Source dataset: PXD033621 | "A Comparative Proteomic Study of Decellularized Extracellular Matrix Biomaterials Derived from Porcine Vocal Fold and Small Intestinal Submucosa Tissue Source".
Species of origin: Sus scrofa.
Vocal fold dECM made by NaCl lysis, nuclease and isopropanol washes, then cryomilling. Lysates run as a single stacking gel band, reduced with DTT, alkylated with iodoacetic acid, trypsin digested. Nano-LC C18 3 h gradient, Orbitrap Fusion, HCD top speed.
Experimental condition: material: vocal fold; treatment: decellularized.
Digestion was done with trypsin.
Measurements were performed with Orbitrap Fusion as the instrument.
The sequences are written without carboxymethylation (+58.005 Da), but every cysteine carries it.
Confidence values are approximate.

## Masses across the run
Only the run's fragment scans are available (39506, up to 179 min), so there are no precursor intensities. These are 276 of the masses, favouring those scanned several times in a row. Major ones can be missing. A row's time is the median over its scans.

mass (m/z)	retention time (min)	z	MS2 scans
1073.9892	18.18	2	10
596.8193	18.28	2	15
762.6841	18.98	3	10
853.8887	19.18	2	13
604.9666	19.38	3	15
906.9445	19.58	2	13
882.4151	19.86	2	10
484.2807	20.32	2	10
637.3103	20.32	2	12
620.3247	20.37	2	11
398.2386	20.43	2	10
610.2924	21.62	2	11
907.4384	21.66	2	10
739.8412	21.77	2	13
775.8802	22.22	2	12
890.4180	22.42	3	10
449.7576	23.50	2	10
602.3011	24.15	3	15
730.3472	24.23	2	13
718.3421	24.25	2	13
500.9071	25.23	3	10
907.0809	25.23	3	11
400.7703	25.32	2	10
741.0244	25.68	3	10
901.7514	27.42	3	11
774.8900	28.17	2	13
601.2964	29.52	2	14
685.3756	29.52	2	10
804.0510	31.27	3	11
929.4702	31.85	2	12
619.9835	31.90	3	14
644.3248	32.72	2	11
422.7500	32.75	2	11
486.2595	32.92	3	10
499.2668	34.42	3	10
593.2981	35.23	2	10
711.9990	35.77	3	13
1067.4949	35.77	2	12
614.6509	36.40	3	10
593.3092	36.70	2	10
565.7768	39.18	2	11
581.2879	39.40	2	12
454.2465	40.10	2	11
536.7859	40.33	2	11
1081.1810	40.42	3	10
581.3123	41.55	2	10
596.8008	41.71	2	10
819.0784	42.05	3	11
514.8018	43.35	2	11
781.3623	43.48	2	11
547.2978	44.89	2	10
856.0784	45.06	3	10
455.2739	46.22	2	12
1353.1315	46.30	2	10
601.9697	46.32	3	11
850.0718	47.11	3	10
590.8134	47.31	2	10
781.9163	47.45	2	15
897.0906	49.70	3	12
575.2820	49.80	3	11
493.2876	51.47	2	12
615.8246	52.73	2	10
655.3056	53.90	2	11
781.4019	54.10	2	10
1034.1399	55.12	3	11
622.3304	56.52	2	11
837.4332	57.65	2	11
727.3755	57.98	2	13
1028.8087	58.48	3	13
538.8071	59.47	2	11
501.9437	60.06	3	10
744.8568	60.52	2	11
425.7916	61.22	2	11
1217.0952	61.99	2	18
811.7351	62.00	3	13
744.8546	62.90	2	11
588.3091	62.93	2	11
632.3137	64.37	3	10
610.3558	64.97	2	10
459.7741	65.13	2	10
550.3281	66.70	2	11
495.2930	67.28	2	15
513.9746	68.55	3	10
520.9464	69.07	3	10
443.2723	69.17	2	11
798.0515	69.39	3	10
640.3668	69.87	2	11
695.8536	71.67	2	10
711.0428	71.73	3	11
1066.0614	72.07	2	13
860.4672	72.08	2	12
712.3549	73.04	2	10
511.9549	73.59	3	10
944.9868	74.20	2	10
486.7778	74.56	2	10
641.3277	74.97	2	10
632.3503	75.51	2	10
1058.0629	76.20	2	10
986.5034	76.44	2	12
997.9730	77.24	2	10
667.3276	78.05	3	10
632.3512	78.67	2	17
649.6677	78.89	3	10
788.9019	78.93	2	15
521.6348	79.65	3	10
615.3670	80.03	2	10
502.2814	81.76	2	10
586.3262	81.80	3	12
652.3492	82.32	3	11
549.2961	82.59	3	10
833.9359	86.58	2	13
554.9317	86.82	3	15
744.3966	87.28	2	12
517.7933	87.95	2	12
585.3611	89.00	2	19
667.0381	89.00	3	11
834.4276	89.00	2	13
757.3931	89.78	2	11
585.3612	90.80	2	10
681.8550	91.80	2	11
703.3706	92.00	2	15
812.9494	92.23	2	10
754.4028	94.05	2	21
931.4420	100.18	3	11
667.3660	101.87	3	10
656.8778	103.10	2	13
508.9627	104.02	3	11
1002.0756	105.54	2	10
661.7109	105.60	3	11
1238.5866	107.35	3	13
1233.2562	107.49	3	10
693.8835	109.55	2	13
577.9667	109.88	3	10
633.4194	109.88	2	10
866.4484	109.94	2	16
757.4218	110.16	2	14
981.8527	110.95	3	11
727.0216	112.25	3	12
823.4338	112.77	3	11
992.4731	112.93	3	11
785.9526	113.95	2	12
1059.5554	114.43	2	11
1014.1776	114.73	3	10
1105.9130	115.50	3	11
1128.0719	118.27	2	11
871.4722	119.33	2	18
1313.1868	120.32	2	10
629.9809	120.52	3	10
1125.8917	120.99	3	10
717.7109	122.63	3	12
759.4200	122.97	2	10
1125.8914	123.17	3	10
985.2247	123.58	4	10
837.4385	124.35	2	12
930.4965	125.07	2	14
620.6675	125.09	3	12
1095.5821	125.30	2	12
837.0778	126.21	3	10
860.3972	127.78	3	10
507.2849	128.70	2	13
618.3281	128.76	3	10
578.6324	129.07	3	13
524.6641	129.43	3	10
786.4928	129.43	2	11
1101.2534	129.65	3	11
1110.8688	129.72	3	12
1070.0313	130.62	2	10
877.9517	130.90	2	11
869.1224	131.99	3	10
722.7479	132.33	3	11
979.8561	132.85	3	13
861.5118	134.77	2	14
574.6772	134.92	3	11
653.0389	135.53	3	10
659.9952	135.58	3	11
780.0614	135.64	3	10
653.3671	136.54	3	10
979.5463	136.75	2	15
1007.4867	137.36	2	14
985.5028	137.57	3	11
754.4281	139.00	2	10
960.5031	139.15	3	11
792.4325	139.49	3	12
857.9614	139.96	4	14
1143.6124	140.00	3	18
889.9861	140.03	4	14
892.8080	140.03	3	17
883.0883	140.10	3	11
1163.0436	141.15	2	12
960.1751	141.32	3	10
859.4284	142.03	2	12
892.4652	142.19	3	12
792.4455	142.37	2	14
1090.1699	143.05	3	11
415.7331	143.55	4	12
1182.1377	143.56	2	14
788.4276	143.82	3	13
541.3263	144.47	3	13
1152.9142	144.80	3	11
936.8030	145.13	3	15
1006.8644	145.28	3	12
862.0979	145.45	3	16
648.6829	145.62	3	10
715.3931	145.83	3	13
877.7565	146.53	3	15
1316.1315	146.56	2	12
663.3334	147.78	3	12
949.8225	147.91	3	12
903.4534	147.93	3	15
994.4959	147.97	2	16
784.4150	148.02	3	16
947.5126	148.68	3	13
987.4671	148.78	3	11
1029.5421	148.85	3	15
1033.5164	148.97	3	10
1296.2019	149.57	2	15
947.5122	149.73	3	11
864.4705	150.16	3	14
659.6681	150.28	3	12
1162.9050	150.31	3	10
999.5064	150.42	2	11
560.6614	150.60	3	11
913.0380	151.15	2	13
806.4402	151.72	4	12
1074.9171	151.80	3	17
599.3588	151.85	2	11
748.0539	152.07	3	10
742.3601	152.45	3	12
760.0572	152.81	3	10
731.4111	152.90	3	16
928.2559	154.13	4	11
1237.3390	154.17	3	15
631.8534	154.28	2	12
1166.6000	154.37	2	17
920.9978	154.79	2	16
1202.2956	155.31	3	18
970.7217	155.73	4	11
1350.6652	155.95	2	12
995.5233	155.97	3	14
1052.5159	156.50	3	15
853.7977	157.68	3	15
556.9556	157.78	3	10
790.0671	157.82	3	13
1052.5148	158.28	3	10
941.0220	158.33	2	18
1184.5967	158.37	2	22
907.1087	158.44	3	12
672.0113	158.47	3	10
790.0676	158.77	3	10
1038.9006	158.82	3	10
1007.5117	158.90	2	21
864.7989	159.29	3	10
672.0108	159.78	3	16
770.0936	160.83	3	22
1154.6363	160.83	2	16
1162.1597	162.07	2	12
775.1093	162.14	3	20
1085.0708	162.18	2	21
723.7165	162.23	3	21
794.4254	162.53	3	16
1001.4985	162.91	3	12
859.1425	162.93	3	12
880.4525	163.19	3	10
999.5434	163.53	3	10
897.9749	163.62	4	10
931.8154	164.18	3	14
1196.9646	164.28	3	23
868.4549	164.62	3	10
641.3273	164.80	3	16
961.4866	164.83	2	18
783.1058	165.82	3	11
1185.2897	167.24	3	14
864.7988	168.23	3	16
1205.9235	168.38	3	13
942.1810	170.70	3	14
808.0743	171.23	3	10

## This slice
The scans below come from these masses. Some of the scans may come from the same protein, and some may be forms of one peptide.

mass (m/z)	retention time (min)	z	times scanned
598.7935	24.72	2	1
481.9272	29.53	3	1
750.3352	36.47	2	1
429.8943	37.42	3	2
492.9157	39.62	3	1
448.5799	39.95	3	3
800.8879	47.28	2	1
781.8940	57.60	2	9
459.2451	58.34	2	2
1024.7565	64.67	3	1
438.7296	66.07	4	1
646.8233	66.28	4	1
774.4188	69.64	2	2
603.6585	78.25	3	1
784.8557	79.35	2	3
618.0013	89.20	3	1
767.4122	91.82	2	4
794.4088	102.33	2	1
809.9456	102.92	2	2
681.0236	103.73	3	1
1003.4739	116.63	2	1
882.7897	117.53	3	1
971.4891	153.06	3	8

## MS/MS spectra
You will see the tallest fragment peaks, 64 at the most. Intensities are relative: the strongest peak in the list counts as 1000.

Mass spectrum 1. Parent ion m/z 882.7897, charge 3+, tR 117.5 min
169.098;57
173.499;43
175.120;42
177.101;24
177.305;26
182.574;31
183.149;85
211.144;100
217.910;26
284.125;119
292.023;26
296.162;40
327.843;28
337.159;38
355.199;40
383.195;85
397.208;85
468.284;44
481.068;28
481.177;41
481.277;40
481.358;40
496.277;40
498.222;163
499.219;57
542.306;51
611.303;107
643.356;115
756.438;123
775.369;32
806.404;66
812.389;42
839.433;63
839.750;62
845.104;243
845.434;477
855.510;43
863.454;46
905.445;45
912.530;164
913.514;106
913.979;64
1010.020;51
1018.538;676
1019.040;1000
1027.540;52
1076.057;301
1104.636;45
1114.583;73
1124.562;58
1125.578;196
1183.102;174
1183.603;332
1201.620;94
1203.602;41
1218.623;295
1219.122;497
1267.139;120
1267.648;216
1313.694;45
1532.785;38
Top hit: no peptide assigned

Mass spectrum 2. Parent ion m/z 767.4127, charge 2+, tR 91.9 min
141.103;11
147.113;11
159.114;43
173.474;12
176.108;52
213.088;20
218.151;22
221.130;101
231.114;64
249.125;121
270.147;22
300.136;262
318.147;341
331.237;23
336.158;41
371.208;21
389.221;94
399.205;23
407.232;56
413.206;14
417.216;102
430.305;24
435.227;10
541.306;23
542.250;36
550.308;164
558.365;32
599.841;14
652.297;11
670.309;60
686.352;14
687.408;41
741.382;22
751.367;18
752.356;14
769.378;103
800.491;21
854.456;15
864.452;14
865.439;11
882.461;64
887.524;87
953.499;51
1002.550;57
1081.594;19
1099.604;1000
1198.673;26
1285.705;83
Top hit: FTSVPDSLEQVLAK
Estimated probability: 0.99
Close rivals: none found
Source protein: Nebulin isoform 3 (A0A481BBQ7)
Identified fragments: y_1 (147.113), int(PD) (213.088), y_2 (218.151), a_2 (221.130), b_2-H2O (231.114), b_2 (249.125), b_3-H2O (318.147), y_3 (331.237), b_3 (336.158), a_4 (407.232), int(PDSL) (413.206), b_4-H2O (417.216), y_4 (430.305), b_4 (435.227), y_10-H2O 2+ (541.306), int(PDSLE) (542.250), y_10 2+ (550.308), y_5 (558.365), y_11 2+ (599.841), int(PDSLEQ) (670.309), y_6 (687.408), y_7 (800.491), y_8 (887.524), y_9 (1002.550), y_10-H2O (1081.594), y_10 (1099.604), y_11 (1198.673), y_12 (1285.705)

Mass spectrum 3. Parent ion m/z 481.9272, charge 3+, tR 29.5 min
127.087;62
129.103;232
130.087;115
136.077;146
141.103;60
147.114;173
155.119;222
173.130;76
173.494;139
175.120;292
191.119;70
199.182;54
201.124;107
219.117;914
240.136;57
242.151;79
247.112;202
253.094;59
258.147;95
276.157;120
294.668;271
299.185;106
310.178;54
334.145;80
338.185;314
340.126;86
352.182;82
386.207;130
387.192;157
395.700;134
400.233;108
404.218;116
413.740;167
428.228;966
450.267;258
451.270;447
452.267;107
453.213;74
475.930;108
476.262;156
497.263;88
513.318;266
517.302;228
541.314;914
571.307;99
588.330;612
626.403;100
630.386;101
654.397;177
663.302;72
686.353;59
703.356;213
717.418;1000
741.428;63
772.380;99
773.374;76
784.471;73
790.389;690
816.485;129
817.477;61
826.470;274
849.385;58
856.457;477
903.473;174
Top hit: RAAEILSDHIYR
Estimated probability: 0.99
Close rivals: none found
Source protein: Nebulin isoform 3 (A0A481BBQ7)
Identified fragments: Y immonium (136.077), int(LS-CO) (173.130), y_1 (175.120), int(LS) (201.124), int(DH) (253.094), y_4 2+ (294.668), b_3 (299.185), y_2 (338.185), int(SDH) (340.126), y_5 2+ (352.182), y_6 2+ (395.700), a_4 (400.233), b_4 (428.228), y_3 (451.270), int(LSDH) (453.213), precursor-H2O 3+ (475.930), precursor-H2O 3+ isotope (476.262), b_9 2+ (497.263), a_5 (513.318), b_5 (541.314), y_4-NH3 (571.307), y_4 (588.330), a_6 (626.403), b_6 (654.397), y_5 (703.356), b_7 (741.428), y_6-H2O (772.380), y_6 (790.389), b_8 (856.457), y_7 (903.473)

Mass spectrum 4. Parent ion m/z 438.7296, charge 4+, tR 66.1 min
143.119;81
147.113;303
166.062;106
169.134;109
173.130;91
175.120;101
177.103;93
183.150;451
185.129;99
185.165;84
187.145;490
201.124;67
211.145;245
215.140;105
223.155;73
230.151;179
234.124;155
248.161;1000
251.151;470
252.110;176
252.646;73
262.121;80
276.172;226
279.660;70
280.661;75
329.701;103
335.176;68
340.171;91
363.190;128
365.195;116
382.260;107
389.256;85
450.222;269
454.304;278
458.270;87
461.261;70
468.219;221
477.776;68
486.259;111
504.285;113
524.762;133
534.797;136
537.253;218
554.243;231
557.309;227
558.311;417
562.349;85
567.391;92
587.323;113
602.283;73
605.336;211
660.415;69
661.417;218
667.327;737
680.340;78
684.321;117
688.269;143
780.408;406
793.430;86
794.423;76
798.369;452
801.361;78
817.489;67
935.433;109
Top hit: FKLDTVLHNFSSDTK
Estimated probability: 0.99
Close rivals: none found
Source protein: Nebulin isoform 3 (A0A481BBQ7)
Identified fragments: y_1 (147.113), y_2-H2O (230.151), y_2 (248.161), b_4 2+ (252.646), b_2 (276.172), y_3 (363.190), int(LHN) (365.195), b_3 (389.256), y_4 (450.222), y_8 2+ (468.219), b_8 2+ (477.776), b_4 (504.285), y_9 2+ (524.762), b_9 2+ (534.797), y_5 (537.253), b_5-H2O (587.323), b_5 (605.336), y_6 (684.321), y_7 (798.369), b_7 (817.489), y_8 (935.433)

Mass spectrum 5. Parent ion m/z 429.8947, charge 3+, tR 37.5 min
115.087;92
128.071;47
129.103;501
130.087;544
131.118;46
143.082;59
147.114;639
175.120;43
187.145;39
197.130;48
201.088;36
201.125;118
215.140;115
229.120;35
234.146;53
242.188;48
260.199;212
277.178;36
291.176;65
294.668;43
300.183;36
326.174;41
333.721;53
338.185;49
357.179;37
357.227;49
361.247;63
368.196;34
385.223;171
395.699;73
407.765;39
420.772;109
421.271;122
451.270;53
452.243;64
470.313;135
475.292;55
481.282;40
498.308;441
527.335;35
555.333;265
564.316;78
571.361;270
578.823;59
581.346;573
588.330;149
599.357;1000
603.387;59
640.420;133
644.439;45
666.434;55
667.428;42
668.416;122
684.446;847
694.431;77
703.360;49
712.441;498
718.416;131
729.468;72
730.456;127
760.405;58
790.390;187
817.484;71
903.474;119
Against scan 3, the neutral mass is about 156.10 Da lighter. The peaks in common include scan 3's y_2, y_3, y_4, y_4 2+, y_5, y_6, y_6 2+ and y_7. Shifted by that mass: that scan's b_3 to 143.082 (b_2 here).
Top hit: AAEILSDHIYR
Estimated probability: 0.90
Close rivals: none found
Source protein: Nebulin isoform 3 (A0A481BBQ7)
Identified fragments: a_2 (115.087), b_2 (143.082), y_1 (175.120), y_4 2+ (294.668), y_2 (338.185), y_6 2+ (395.699), y_3 (451.270), y_7 2+ (452.243), y_4 (588.330), y_5 (703.360), y_6 (790.390), y_7 (903.474)

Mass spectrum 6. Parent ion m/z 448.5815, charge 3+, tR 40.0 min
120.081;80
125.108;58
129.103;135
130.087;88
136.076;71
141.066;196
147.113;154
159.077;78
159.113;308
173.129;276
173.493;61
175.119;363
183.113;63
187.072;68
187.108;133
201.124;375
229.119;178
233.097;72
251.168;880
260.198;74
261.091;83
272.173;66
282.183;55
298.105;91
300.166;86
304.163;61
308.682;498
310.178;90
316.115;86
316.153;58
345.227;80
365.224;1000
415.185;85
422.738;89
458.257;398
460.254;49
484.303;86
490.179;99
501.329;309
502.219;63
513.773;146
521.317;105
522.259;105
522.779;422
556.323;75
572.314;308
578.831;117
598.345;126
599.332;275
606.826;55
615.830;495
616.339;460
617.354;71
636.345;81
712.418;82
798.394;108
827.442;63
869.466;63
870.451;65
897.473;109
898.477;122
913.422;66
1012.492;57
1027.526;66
Top hit: not identified

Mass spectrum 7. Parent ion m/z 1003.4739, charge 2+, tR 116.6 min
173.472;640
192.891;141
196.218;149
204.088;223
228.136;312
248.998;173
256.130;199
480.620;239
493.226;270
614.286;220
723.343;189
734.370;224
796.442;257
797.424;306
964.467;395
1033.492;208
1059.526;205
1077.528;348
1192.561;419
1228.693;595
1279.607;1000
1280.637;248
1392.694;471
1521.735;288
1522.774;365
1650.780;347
Top hit: GAQVEEIWSLEPEN[Deamidated]FEK
Estimated probability: 0.65
Close rivals: none found
Source protein: Ubiquitin carboxyl-terminal hydrolase isozyme L5 (UCHL5, Q06AT3), if the peptide is right
Identified fragments: b_6 (614.286), y_10 (1279.607), y_11 (1392.694), y_12 (1521.735), y_13 (1650.780)

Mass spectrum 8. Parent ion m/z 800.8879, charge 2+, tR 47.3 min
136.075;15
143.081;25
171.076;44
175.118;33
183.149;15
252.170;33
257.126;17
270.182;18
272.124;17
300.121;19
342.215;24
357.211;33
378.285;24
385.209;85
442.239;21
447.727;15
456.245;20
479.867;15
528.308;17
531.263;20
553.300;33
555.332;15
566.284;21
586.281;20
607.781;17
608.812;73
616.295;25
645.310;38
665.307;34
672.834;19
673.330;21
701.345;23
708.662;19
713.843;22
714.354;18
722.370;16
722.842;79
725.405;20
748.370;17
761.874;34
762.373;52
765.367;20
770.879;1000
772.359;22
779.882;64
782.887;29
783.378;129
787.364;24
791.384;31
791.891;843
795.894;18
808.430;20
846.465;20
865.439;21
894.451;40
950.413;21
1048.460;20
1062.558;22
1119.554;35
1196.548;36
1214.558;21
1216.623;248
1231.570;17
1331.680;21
Top hit: no confident match

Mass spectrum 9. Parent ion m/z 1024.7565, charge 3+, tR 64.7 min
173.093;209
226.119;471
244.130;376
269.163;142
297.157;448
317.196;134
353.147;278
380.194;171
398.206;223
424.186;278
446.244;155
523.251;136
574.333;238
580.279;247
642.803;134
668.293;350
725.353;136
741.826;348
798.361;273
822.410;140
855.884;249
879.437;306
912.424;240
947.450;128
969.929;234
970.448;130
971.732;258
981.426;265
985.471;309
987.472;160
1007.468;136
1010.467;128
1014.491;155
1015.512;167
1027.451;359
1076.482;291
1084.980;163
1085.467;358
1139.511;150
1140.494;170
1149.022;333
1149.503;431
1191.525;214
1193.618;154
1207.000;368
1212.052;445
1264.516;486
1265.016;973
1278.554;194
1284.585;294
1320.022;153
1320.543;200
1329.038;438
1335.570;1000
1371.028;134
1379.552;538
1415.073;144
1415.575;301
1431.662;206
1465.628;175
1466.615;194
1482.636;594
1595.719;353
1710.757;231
Top hit: AATATEDDEDDDIDLFGSDEEEDKEAAR
Estimated probability: 0.99
Close rivals: none found
Source protein: Elongation factor 1-delta (A0A8D1SE06)
Identified fragments: int(AT) (173.093), b_3-H2O (226.119), b_3 (244.130), b_4-H2O (297.157), y_3 (317.196), b_5-H2O (398.206), y_4 (446.244), y_5 (574.333), y_12 2+ (668.293), y_13 2+ (741.826), y_14 2+ (798.361), y_15 2+ (855.884), y_16 2+ (912.424), y_8 (947.450), y_17 2+ (969.929), y_18 2+ (1027.451), y_9 (1076.482), y_19 2+ (1084.980), y_20-H2O 2+ (1140.494), y_20 2+ (1149.503), y_10 (1191.525), y_21 2+ (1207.000), y_22 2+ (1264.516), y_22 2+ isotope (1265.016), y_11 (1278.554), y_23-H2O 2+ (1320.022), y_23 2+ (1329.038), y_12 (1335.570), y_24-NH3 2+ (1371.028), y_24 2+ (1379.552), y_25 2+ (1415.073), y_25 2+ isotope (1415.575), y_13-NH3 (1465.628), y_13 (1482.636), y_14 (1595.719), y_15 (1710.757)

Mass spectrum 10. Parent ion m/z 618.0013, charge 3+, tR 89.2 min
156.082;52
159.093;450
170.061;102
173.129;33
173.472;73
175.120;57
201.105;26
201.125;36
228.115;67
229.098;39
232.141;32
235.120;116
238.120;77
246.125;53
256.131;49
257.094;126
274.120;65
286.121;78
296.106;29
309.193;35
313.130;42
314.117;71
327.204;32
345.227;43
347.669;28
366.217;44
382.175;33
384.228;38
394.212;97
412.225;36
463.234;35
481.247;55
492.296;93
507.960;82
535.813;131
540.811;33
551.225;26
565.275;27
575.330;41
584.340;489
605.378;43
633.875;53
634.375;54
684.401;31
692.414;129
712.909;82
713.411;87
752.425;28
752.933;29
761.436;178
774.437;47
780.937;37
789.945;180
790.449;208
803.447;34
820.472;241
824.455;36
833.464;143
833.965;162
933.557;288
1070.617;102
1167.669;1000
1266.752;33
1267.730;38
Top hit: WSGPGTVPHLQSIFLGR
Estimated probability: 0.99
Close rivals: none found
Source protein: ADP-ribosyl cyclase/cyclic ADP-ribose hydrolase (A0A8D0U5Z8)
Identified fragments: W immonium (159.093), int(TV-CO) (173.129), y_1 (175.120), int(TV) (201.125), y_2 (232.141), int(PH) (235.120), int(PGT-H2O) (238.120), a_2 (246.125), int(PGT) (256.131), b_2 (274.120), b_3-H2O (313.130), y_3 (345.227), y_4 (492.296), y_14 3+ (507.960), y_9 2+ (535.813), y_10-H2O 2+ (575.330), y_10 2+ (584.340), y_5 (605.378), y_11 2+ (633.875), y_11 2+ isotope (634.375), y_12 2+ (684.401), y_6 (692.414), y_13 2+ (712.909), y_13 2+ isotope (713.411), y_14-H2O 2+ (752.425), y_14-H2O 2+ isotope (752.933), y_14 2+ (761.436), y_15-H2O 2+ (780.937), y_15 2+ (789.945), y_15 2+ isotope (790.449), y_7-NH3 (803.447), y_7 (820.472), y_16-H2O 2+ (824.455), y_16 2+ (833.464), y_16 2+ isotope (833.965), y_8 (933.557), y_9 (1070.617), y_10 (1167.669), y_11 (1266.752)

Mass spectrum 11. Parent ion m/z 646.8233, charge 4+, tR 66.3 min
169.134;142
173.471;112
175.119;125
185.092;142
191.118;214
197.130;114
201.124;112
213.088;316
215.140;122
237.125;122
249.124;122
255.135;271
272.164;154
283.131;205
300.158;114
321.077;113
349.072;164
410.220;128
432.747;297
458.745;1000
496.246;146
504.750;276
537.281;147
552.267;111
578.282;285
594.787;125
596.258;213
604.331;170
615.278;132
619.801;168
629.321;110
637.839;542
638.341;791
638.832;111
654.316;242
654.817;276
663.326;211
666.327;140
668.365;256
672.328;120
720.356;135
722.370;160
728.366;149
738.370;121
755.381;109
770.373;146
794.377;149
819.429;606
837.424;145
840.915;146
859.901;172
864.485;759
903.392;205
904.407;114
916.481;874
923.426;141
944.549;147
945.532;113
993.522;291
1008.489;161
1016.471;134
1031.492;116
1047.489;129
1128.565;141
Top hit: KGHAEQQTQFTSLPDPPDIEFAK
Estimated probability: 0.90
Close rivals: none found
Source protein: Nebulin isoform 3 (A0A481BBQ7)
Identified fragments: y_2-NH3 (201.124), y_7 2+ (410.220), y_8 2+ (458.745), b_9 2+ (504.750), int(PPDIE) (552.267), b_10 2+ (578.282), b_11-H2O 2+ (619.801), b_12-H2O 2+ (663.326), b_12 2+ (672.328), b_13-NH3 2+ (720.356), y_6 (722.370), y_7 (819.429), y_8 (916.481), b_9 (1008.489), y_9 (1031.492), y_10 (1128.565)

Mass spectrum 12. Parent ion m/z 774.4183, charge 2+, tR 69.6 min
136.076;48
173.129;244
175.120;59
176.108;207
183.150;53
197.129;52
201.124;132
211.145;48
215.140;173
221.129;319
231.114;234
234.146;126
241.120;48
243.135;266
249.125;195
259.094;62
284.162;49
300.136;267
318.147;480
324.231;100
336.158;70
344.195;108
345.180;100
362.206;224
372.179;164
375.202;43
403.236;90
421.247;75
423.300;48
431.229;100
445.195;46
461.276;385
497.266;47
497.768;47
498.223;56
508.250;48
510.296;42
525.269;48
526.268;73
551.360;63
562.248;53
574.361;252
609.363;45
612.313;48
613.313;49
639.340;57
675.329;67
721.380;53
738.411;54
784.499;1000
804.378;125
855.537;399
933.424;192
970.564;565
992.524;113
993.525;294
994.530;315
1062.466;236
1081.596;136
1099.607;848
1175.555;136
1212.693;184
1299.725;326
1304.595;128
Top hit: FTSIEDAPIIVQSK
Estimated probability: 0.99
Close rivals: none found
Source protein: Nebulin isoform 3 (A0A481BBQ7)
Identified fragments: int(SI-CO) (173.129), int(PI-CO) (183.150), int(SI) (201.124), int(PI) (211.145), int(IE-CO) (215.140), a_2 (221.129), b_2-H2O (231.114), y_2 (234.146), int(IE) (243.135), b_2 (249.125), b_3-H2O (318.147), int(PII) (324.231), b_3 (336.158), y_3-H2O (344.195), y_3-NH3 (345.180), y_3 (362.206), int(PIIV) (423.300), b_4-H2O (431.229), int(SIED) (445.195), y_4 (461.276), int(PIIVQ) (551.360), y_5 (574.361), y_7 (784.499), y_8 (855.537), y_9 (970.564), y_10-H2O (1081.596), y_10 (1099.607), y_11 (1212.693), y_12 (1299.725)

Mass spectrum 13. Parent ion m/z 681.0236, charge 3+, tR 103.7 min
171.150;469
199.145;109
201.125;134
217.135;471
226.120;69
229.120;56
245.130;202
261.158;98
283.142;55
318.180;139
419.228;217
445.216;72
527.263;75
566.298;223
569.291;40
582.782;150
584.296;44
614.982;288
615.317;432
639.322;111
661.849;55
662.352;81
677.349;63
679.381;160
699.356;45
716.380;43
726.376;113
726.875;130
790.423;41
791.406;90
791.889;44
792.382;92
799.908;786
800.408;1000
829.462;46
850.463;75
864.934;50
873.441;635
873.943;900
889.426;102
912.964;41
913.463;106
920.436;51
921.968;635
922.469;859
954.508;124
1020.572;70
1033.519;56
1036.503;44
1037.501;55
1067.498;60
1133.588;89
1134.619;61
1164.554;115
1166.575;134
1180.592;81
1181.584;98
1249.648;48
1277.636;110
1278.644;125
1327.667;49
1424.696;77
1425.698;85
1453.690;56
Top hit: VVPFFERPDFQLFTGNK
Estimated probability: 0.99
Close rivals: none found
Source protein: ERO1-like protein alpha (ERO1A, B6CVD7)
Identified fragments: a_2 (171.150), b_2 (199.145), y_2 (261.158), y_3 (318.180), y_4 (419.228), y_5 (566.298), y_15 3+ (614.982), y_15 3+ isotope (615.317), y_11 2+ (661.849), y_6-NH3 (662.352), int(PFFER) (677.349), y_6 (679.381), y_12 2+ (726.376), y_12 2+ isotope (726.875), y_13 2+ (799.908), y_13 2+ isotope (800.408), y_14-NH3 2+ (864.934), y_14 2+ (873.441), y_14 2+ isotope (873.943), y_15-H2O 2+ (912.964), y_15-NH3 2+ (913.463), y_15 2+ (921.968), y_15 2+ isotope (922.469), y_8 (954.508)

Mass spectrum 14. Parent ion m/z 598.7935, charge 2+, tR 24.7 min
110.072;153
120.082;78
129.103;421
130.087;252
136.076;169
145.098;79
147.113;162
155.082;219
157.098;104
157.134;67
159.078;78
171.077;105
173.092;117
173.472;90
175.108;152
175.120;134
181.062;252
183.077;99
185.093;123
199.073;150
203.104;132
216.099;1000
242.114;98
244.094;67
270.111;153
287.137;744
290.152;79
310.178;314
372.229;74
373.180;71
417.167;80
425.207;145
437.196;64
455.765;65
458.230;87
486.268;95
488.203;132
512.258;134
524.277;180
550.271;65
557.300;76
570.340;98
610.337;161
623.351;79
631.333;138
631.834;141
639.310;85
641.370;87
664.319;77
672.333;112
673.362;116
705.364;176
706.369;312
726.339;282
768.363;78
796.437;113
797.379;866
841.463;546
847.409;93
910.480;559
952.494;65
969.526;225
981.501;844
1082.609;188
Top hit: SQAIASDVDYK
Estimated probability: 0.99
Close rivals: none found
Source protein: Nebulin isoform 3 (A0A481BBQ7)
Identified fragments: y_1-H2O (129.103), y_1-NH3 (130.087), Y immonium (136.076), y_1 (147.113), int(AS) (159.078), b_2-NH3 (199.073), b_2 (216.099), b_3-NH3 (270.111), b_3 (287.137), y_2 (310.178), int(SDVD) (417.167), y_3 (425.207), y_4 (524.277), y_5 (639.310), y_6 (726.339), y_7 (797.379), y_9 (981.501)

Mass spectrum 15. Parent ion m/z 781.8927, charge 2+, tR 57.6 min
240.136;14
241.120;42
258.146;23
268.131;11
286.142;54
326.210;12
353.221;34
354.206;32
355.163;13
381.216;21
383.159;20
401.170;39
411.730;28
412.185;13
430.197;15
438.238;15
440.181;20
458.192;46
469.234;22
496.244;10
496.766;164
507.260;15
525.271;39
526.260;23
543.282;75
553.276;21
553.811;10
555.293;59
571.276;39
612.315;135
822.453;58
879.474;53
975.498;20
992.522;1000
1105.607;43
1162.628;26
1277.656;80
Top hit: no confident match

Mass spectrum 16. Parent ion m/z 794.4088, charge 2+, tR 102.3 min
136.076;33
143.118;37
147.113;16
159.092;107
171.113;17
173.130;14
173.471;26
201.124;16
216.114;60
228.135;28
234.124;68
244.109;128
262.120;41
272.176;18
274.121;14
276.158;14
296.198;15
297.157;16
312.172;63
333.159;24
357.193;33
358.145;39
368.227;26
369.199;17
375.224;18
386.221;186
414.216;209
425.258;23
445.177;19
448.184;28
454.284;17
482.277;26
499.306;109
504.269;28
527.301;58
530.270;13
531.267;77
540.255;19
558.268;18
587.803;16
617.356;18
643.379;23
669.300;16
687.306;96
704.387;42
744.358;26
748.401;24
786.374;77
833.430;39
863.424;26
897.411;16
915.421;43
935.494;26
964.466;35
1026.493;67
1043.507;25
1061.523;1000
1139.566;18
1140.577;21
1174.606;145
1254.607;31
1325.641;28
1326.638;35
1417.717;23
Top hit: GIGWIPMESLEVEK
Estimated probability: 0.99
Close rivals: none found
Source protein: Nebulin isoform 3 (A0A481BBQ7)
Identified fragments: a_2 (143.118), y_1 (147.113), W immonium (159.092), b_2 (171.113), int(SL-CO) (173.130), int(SL) (201.124), int(GW-CO) (216.114), b_3 (228.135), int(GW) (244.109), y_2 (276.158), int(IGW) (357.193), int(PME) (358.145), y_3 (375.224), a_4 (386.221), b_4 (414.216), int(PMES) (445.177), a_5 (499.306), y_4 (504.269), b_5 (527.301), y_9 2+ (531.267), y_10 2+ (587.803), y_5 (617.356), int(PMESLE) (687.306), y_6 (704.387), y_7 (833.430), y_8 (964.466), y_9-H2O (1043.507), y_9 (1061.523), y_10 (1174.606), y_12 (1417.717)

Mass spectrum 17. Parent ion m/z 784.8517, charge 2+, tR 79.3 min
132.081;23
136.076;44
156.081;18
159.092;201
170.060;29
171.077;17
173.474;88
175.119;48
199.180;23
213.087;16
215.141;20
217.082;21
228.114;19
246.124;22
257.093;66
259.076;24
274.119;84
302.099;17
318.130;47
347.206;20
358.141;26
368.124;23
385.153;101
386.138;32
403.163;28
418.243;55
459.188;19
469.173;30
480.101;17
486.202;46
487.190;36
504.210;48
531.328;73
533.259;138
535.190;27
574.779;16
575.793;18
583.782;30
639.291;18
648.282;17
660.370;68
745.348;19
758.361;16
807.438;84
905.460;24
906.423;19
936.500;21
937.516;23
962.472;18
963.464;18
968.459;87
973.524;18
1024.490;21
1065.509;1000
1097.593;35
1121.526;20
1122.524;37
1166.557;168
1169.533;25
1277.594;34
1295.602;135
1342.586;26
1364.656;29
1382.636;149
Top hit: WSETPCFEIATAR
Estimated probability: 0.90
Close rivals: none found
Source protein: Nebulin isoform 3 (A0A481BBQ7)
Identified fragments: W immonium (159.092), y_1 (175.119), int(SE) (217.082), a_2 (246.124), int(PC) (259.076), b_2 (274.119), int(SET) (318.130), y_3 (347.206), b_3-H2O (385.153), b_3 (403.163), y_4 (418.243), b_4-H2O (486.202), b_4 (504.210), y_5 (531.328), y_9 2+ (533.259), int(PCFE) (535.190), y_10-H2O 2+ (574.779), y_10 2+ (583.782), y_6 (660.370), y_7 (807.438), y_8 (968.459), y_9 (1065.509), y_10 (1166.557), y_11-H2O (1277.594), y_11 (1295.602), y_12 (1382.636)

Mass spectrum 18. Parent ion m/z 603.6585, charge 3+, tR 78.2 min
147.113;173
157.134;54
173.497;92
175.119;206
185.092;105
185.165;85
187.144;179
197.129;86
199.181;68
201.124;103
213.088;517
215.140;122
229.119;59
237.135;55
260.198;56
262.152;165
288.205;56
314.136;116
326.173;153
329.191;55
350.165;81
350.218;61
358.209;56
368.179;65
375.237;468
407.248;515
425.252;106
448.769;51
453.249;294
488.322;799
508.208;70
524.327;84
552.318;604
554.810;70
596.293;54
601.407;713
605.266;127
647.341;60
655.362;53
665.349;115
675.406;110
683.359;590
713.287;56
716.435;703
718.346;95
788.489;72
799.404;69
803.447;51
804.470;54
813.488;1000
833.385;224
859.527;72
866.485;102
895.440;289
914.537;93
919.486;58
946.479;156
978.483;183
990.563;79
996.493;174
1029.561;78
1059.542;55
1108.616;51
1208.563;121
Top hit: TTIHVMPDTPDILLSR
Estimated probability: 0.99
Close rivals: none found
Source protein: Nebulin isoform 3 (A0A481BBQ7)
Identified fragments: y_1 (175.119), b_2-H2O (185.092), int(TI-CO) (187.144), int(TI-H2O) (197.129), int(LS) (201.124), int(PD) (213.088), int(TI) (215.140), int(DI) (229.119), int(HV) (237.135), y_2 (262.152), int(PDT) (314.136), int(PDI) (326.173), int(IHV) (350.218), y_3-NH3 (358.209), int(HVM) (368.179), y_3 (375.237), y_7 2+ (407.248), a_4 (425.252), y_8-H2O 2+ (448.769), b_4 (453.249), y_4 (488.322), b_5 (552.318), y_10-H2O 2+ (554.810), y_5 (601.407), a_6 (655.362), b_6-H2O (665.349), b_6 (683.359), y_6 (716.435), y_7 (813.488), b_8 (895.440), y_8 (914.537), b_9-H2O (978.483), b_9 (996.493), y_9 (1029.561), y_10-H2O (1108.616), b_11 (1208.563)

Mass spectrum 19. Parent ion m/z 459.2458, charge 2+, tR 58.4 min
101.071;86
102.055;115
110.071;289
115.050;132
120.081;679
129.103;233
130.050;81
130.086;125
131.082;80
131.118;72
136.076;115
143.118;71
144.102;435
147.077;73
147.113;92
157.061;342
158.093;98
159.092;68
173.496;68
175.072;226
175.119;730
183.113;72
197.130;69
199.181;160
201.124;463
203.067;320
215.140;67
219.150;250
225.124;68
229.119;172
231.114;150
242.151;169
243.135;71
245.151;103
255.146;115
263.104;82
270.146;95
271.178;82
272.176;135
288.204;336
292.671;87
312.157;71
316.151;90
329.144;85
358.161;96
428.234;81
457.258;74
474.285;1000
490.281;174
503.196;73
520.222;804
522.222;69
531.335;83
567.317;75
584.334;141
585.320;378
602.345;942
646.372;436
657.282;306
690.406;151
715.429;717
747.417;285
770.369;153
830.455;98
Top hit: SDLQWLR
Estimated probability: 0.99
Close rivals: none found
Source protein: a variant or close relative of Nebulin isoform 3 (A0A481BBQ7)
Identified fragments: Q immonium (101.071), y_1-NH3 (158.093), W immonium (159.092), a_2 (175.072), y_1 (175.119), b_2 (203.067), y_2-NH3 (271.178), y_2 (288.204), b_3 (316.151), int(LQW) (428.234), y_3-NH3 (457.258), y_3 (474.285), y_4-H2O (584.334), y_4-NH3 (585.320), y_4 (602.345), y_5 (715.429), y_6 (830.455)

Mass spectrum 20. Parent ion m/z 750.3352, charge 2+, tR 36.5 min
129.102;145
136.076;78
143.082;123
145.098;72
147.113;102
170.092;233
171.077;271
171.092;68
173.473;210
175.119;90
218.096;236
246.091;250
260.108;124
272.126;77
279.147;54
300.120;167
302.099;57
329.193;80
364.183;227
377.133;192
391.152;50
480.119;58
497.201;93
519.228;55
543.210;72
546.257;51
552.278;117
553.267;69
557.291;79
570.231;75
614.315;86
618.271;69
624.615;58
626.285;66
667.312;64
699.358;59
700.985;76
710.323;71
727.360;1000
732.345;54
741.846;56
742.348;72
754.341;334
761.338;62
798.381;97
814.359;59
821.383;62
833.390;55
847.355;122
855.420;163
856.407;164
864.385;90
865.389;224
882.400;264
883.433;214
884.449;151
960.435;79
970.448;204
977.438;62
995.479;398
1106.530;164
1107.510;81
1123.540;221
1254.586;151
Top hit: NMMQLQSDNQYK
Estimated probability: 0.99
Close rivals: none found
Source protein: Nebulin isoform 3 (A0A481BBQ7)
Identified fragments: y_1-H2O (129.102), Y immonium (136.076), y_1 (147.113), a_2 (218.096), b_2 (246.091), b_3 (377.133), y_4 (552.278), y_9-H2O 2+ (553.267), b_5 (618.271), y_5 (667.312), y_6 (754.341), y_7-H2O (864.385), y_7 (882.400), y_8 (995.479), y_9-NH3 (1106.530), y_9 (1123.540), y_10 (1254.586)

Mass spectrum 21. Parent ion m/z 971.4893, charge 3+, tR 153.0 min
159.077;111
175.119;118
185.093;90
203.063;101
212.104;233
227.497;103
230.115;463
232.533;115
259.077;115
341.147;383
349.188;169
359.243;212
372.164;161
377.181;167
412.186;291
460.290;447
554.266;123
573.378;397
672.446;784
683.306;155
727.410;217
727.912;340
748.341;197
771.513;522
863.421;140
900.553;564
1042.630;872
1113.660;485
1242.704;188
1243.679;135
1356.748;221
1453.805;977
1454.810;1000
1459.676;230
Top hit: SAAFPCISTGVFGYPNEAAAEVVLTALR
Estimated probability: 0.99
Close rivals: none found
Source protein: Mono-ADP ribosylhydrolase 1 (MACROD1, A0A8D1EX93)
Identified fragments: b_2 (159.077), y_1 (175.119), b_3-H2O (212.104), b_3 (230.115), int(PC) (259.077), int(PNE) (341.147), a_4 (349.188), y_3 (359.243), b_4 (377.181), int(PNEA) (412.186), y_4 (460.290), y_5 (573.378), y_6 (672.446), y_14 2+ (727.410), y_14 2+ isotope (727.912), b_7 (748.341), y_7 (771.513), y_8 (900.553), y_10 (1042.630), y_11 (1113.660), y_12 (1242.704), y_13 (1356.748), y_14 (1453.805), y_14 isotope (1454.810), b_14 (1459.676)

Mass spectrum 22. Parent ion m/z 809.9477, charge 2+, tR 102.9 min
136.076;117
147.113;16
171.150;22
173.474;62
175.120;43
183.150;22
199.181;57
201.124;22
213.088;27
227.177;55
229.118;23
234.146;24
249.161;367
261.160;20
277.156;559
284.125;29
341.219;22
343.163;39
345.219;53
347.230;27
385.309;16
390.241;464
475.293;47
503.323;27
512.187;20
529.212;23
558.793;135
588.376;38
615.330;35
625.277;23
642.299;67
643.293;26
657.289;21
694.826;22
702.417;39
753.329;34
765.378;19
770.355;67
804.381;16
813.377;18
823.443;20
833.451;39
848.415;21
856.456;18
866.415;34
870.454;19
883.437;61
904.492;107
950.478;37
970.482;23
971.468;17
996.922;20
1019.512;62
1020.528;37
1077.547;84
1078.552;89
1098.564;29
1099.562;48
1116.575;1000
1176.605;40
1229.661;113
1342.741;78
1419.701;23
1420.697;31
Top hit: YILLPDAMNIQLSK
Estimated probability: 0.99
Close rivals: none found
Source protein: Nebulin isoform 3 (A0A481BBQ7)
Identified fragments: Y immonium (136.076), y_1 (147.113), int(IL-CO) (199.181), int(LS) (201.124), int(PD) (213.088), int(IL) (227.177), y_2 (234.146), a_2 (249.161), b_2 (277.156), int(PDA) (284.125), y_3 (347.230), b_3 (390.241), y_4 (475.293), b_4 (503.323), int(PDAMN) (529.212), y_10 2+ (558.793), y_5 (588.376), y_11 2+ (615.330), y_6 (702.417), y_7 (833.451), y_8 (904.492), y_9 (1019.512), y_10-H2O (1098.564), y_10-NH3 (1099.562), y_10 (1116.575), y_11 (1229.661), y_12 (1342.741)

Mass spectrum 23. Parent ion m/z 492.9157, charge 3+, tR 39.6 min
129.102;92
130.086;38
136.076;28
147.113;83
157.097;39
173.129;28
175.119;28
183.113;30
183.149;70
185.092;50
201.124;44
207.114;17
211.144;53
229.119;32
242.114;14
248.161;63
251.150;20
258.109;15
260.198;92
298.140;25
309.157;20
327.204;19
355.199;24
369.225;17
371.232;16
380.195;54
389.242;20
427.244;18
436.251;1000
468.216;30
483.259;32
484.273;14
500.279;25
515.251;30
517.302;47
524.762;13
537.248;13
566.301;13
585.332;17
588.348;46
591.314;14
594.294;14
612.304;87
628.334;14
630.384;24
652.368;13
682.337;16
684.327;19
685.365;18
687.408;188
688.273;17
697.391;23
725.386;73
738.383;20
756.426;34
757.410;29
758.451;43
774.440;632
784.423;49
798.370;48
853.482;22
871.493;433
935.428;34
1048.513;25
Compared with scan 4, the neutral mass is about 275.16 Da lighter. Recurring here: that scan's y_1, y_2, y_5, y_6, y_7, y_8, y_8 2+ and y_9 2+. Shifted by that mass: that scan's b_4 to 229.119 (b_2 here).
Top hit: LDTVLHNFSSDTK
Estimated probability: 0.90
Close rivals: none found
Source protein: Nebulin isoform 3 (A0A481BBQ7)
Identified fragments: y_1-H2O (129.102), y_1-NH3 (130.086), y_1 (147.113), a_2 (201.124), b_2 (229.119), y_2 (248.161), y_8 2+ (468.216), y_9 2+ (524.762), y_5 (537.248), y_12 2+ (682.337), y_6 (684.327), y_7 (798.370), y_8 (935.428), y_9 (1048.513)
Probable second peptide in the scan: IPSGLQELK (2+), giving b_2 (211.144), y_2 (260.198), b_4 (355.199), y_3 (389.242), y_4 (517.302), y_5 (630.384), y_6 (687.408), b_7 (725.386), y_7 (774.440), y_8 (871.493)

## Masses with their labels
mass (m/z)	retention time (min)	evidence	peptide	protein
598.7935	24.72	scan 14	SQAIASDVDYK	Nebulin isoform 3 (A0A481BBQ7)
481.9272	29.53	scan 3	RAAEILSDHIYR	Nebulin isoform 3 (A0A481BBQ7)
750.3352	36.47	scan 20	NMMQLQSDNQYK	Nebulin isoform 3 (A0A481BBQ7)
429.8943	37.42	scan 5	AAEILSDHIYR	Nebulin isoform 3 (A0A481BBQ7)
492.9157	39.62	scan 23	LDTVLHNFSSDTK	Nebulin isoform 3 (A0A481BBQ7)
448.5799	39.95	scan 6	unassigned	-
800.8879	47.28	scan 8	unassigned	-
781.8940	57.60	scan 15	unassigned	-
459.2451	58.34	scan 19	SDLQWLR	a variant or close relative of Nebulin isoform 3 (A0A481BBQ7)
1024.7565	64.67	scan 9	AATATEDDEDDDIDLFGSDEEEDKEAAR	Elongation factor 1-delta (A0A8D1SE06)
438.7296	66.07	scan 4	FKLDTVLHNFSSDTK	Nebulin isoform 3 (A0A481BBQ7)
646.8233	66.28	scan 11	KGHAEQQTQFTSLPDPPDIEFAK	Nebulin isoform 3 (A0A481BBQ7)
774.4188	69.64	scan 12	FTSIEDAPIIVQSK	Nebulin isoform 3 (A0A481BBQ7)
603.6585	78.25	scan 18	TTIHVMPDTPDILLSR	Nebulin isoform 3 (A0A481BBQ7)
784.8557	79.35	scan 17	WSETPCFEIATAR	Nebulin isoform 3 (A0A481BBQ7)
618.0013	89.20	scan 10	WSGPGTVPHLQSIFLGR	ADP-ribosyl cyclase/cyclic ADP-ribose hydrolase (A0A8D0U5Z8)
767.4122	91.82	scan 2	FTSVPDSLEQVLAK	Nebulin isoform 3 (A0A481BBQ7)
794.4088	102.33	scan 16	GIGWIPMESLEVEK	Nebulin isoform 3 (A0A481BBQ7)
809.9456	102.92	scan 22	YILLPDAMNIQLSK	Nebulin isoform 3 (A0A481BBQ7)
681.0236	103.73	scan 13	VVPFFERPDFQLFTGNK	ERO1A
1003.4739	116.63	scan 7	GAQVEEIWSLEPEN[Deamidated]FEK (uncertain)	UCHL5, if the peptide is right
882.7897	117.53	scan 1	unassigned	-
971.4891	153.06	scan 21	SAAFPCISTGVFGYPNEAAAEVVLTALR	MACROD1

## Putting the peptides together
- Scans 2, 3, 4, 5, 11, 12, 14, 16, 17, 18, 19, 20, 22 and 23: 14 peptides of Nebulin isoform 3 (A0A481BBQ7) or of its close relatives.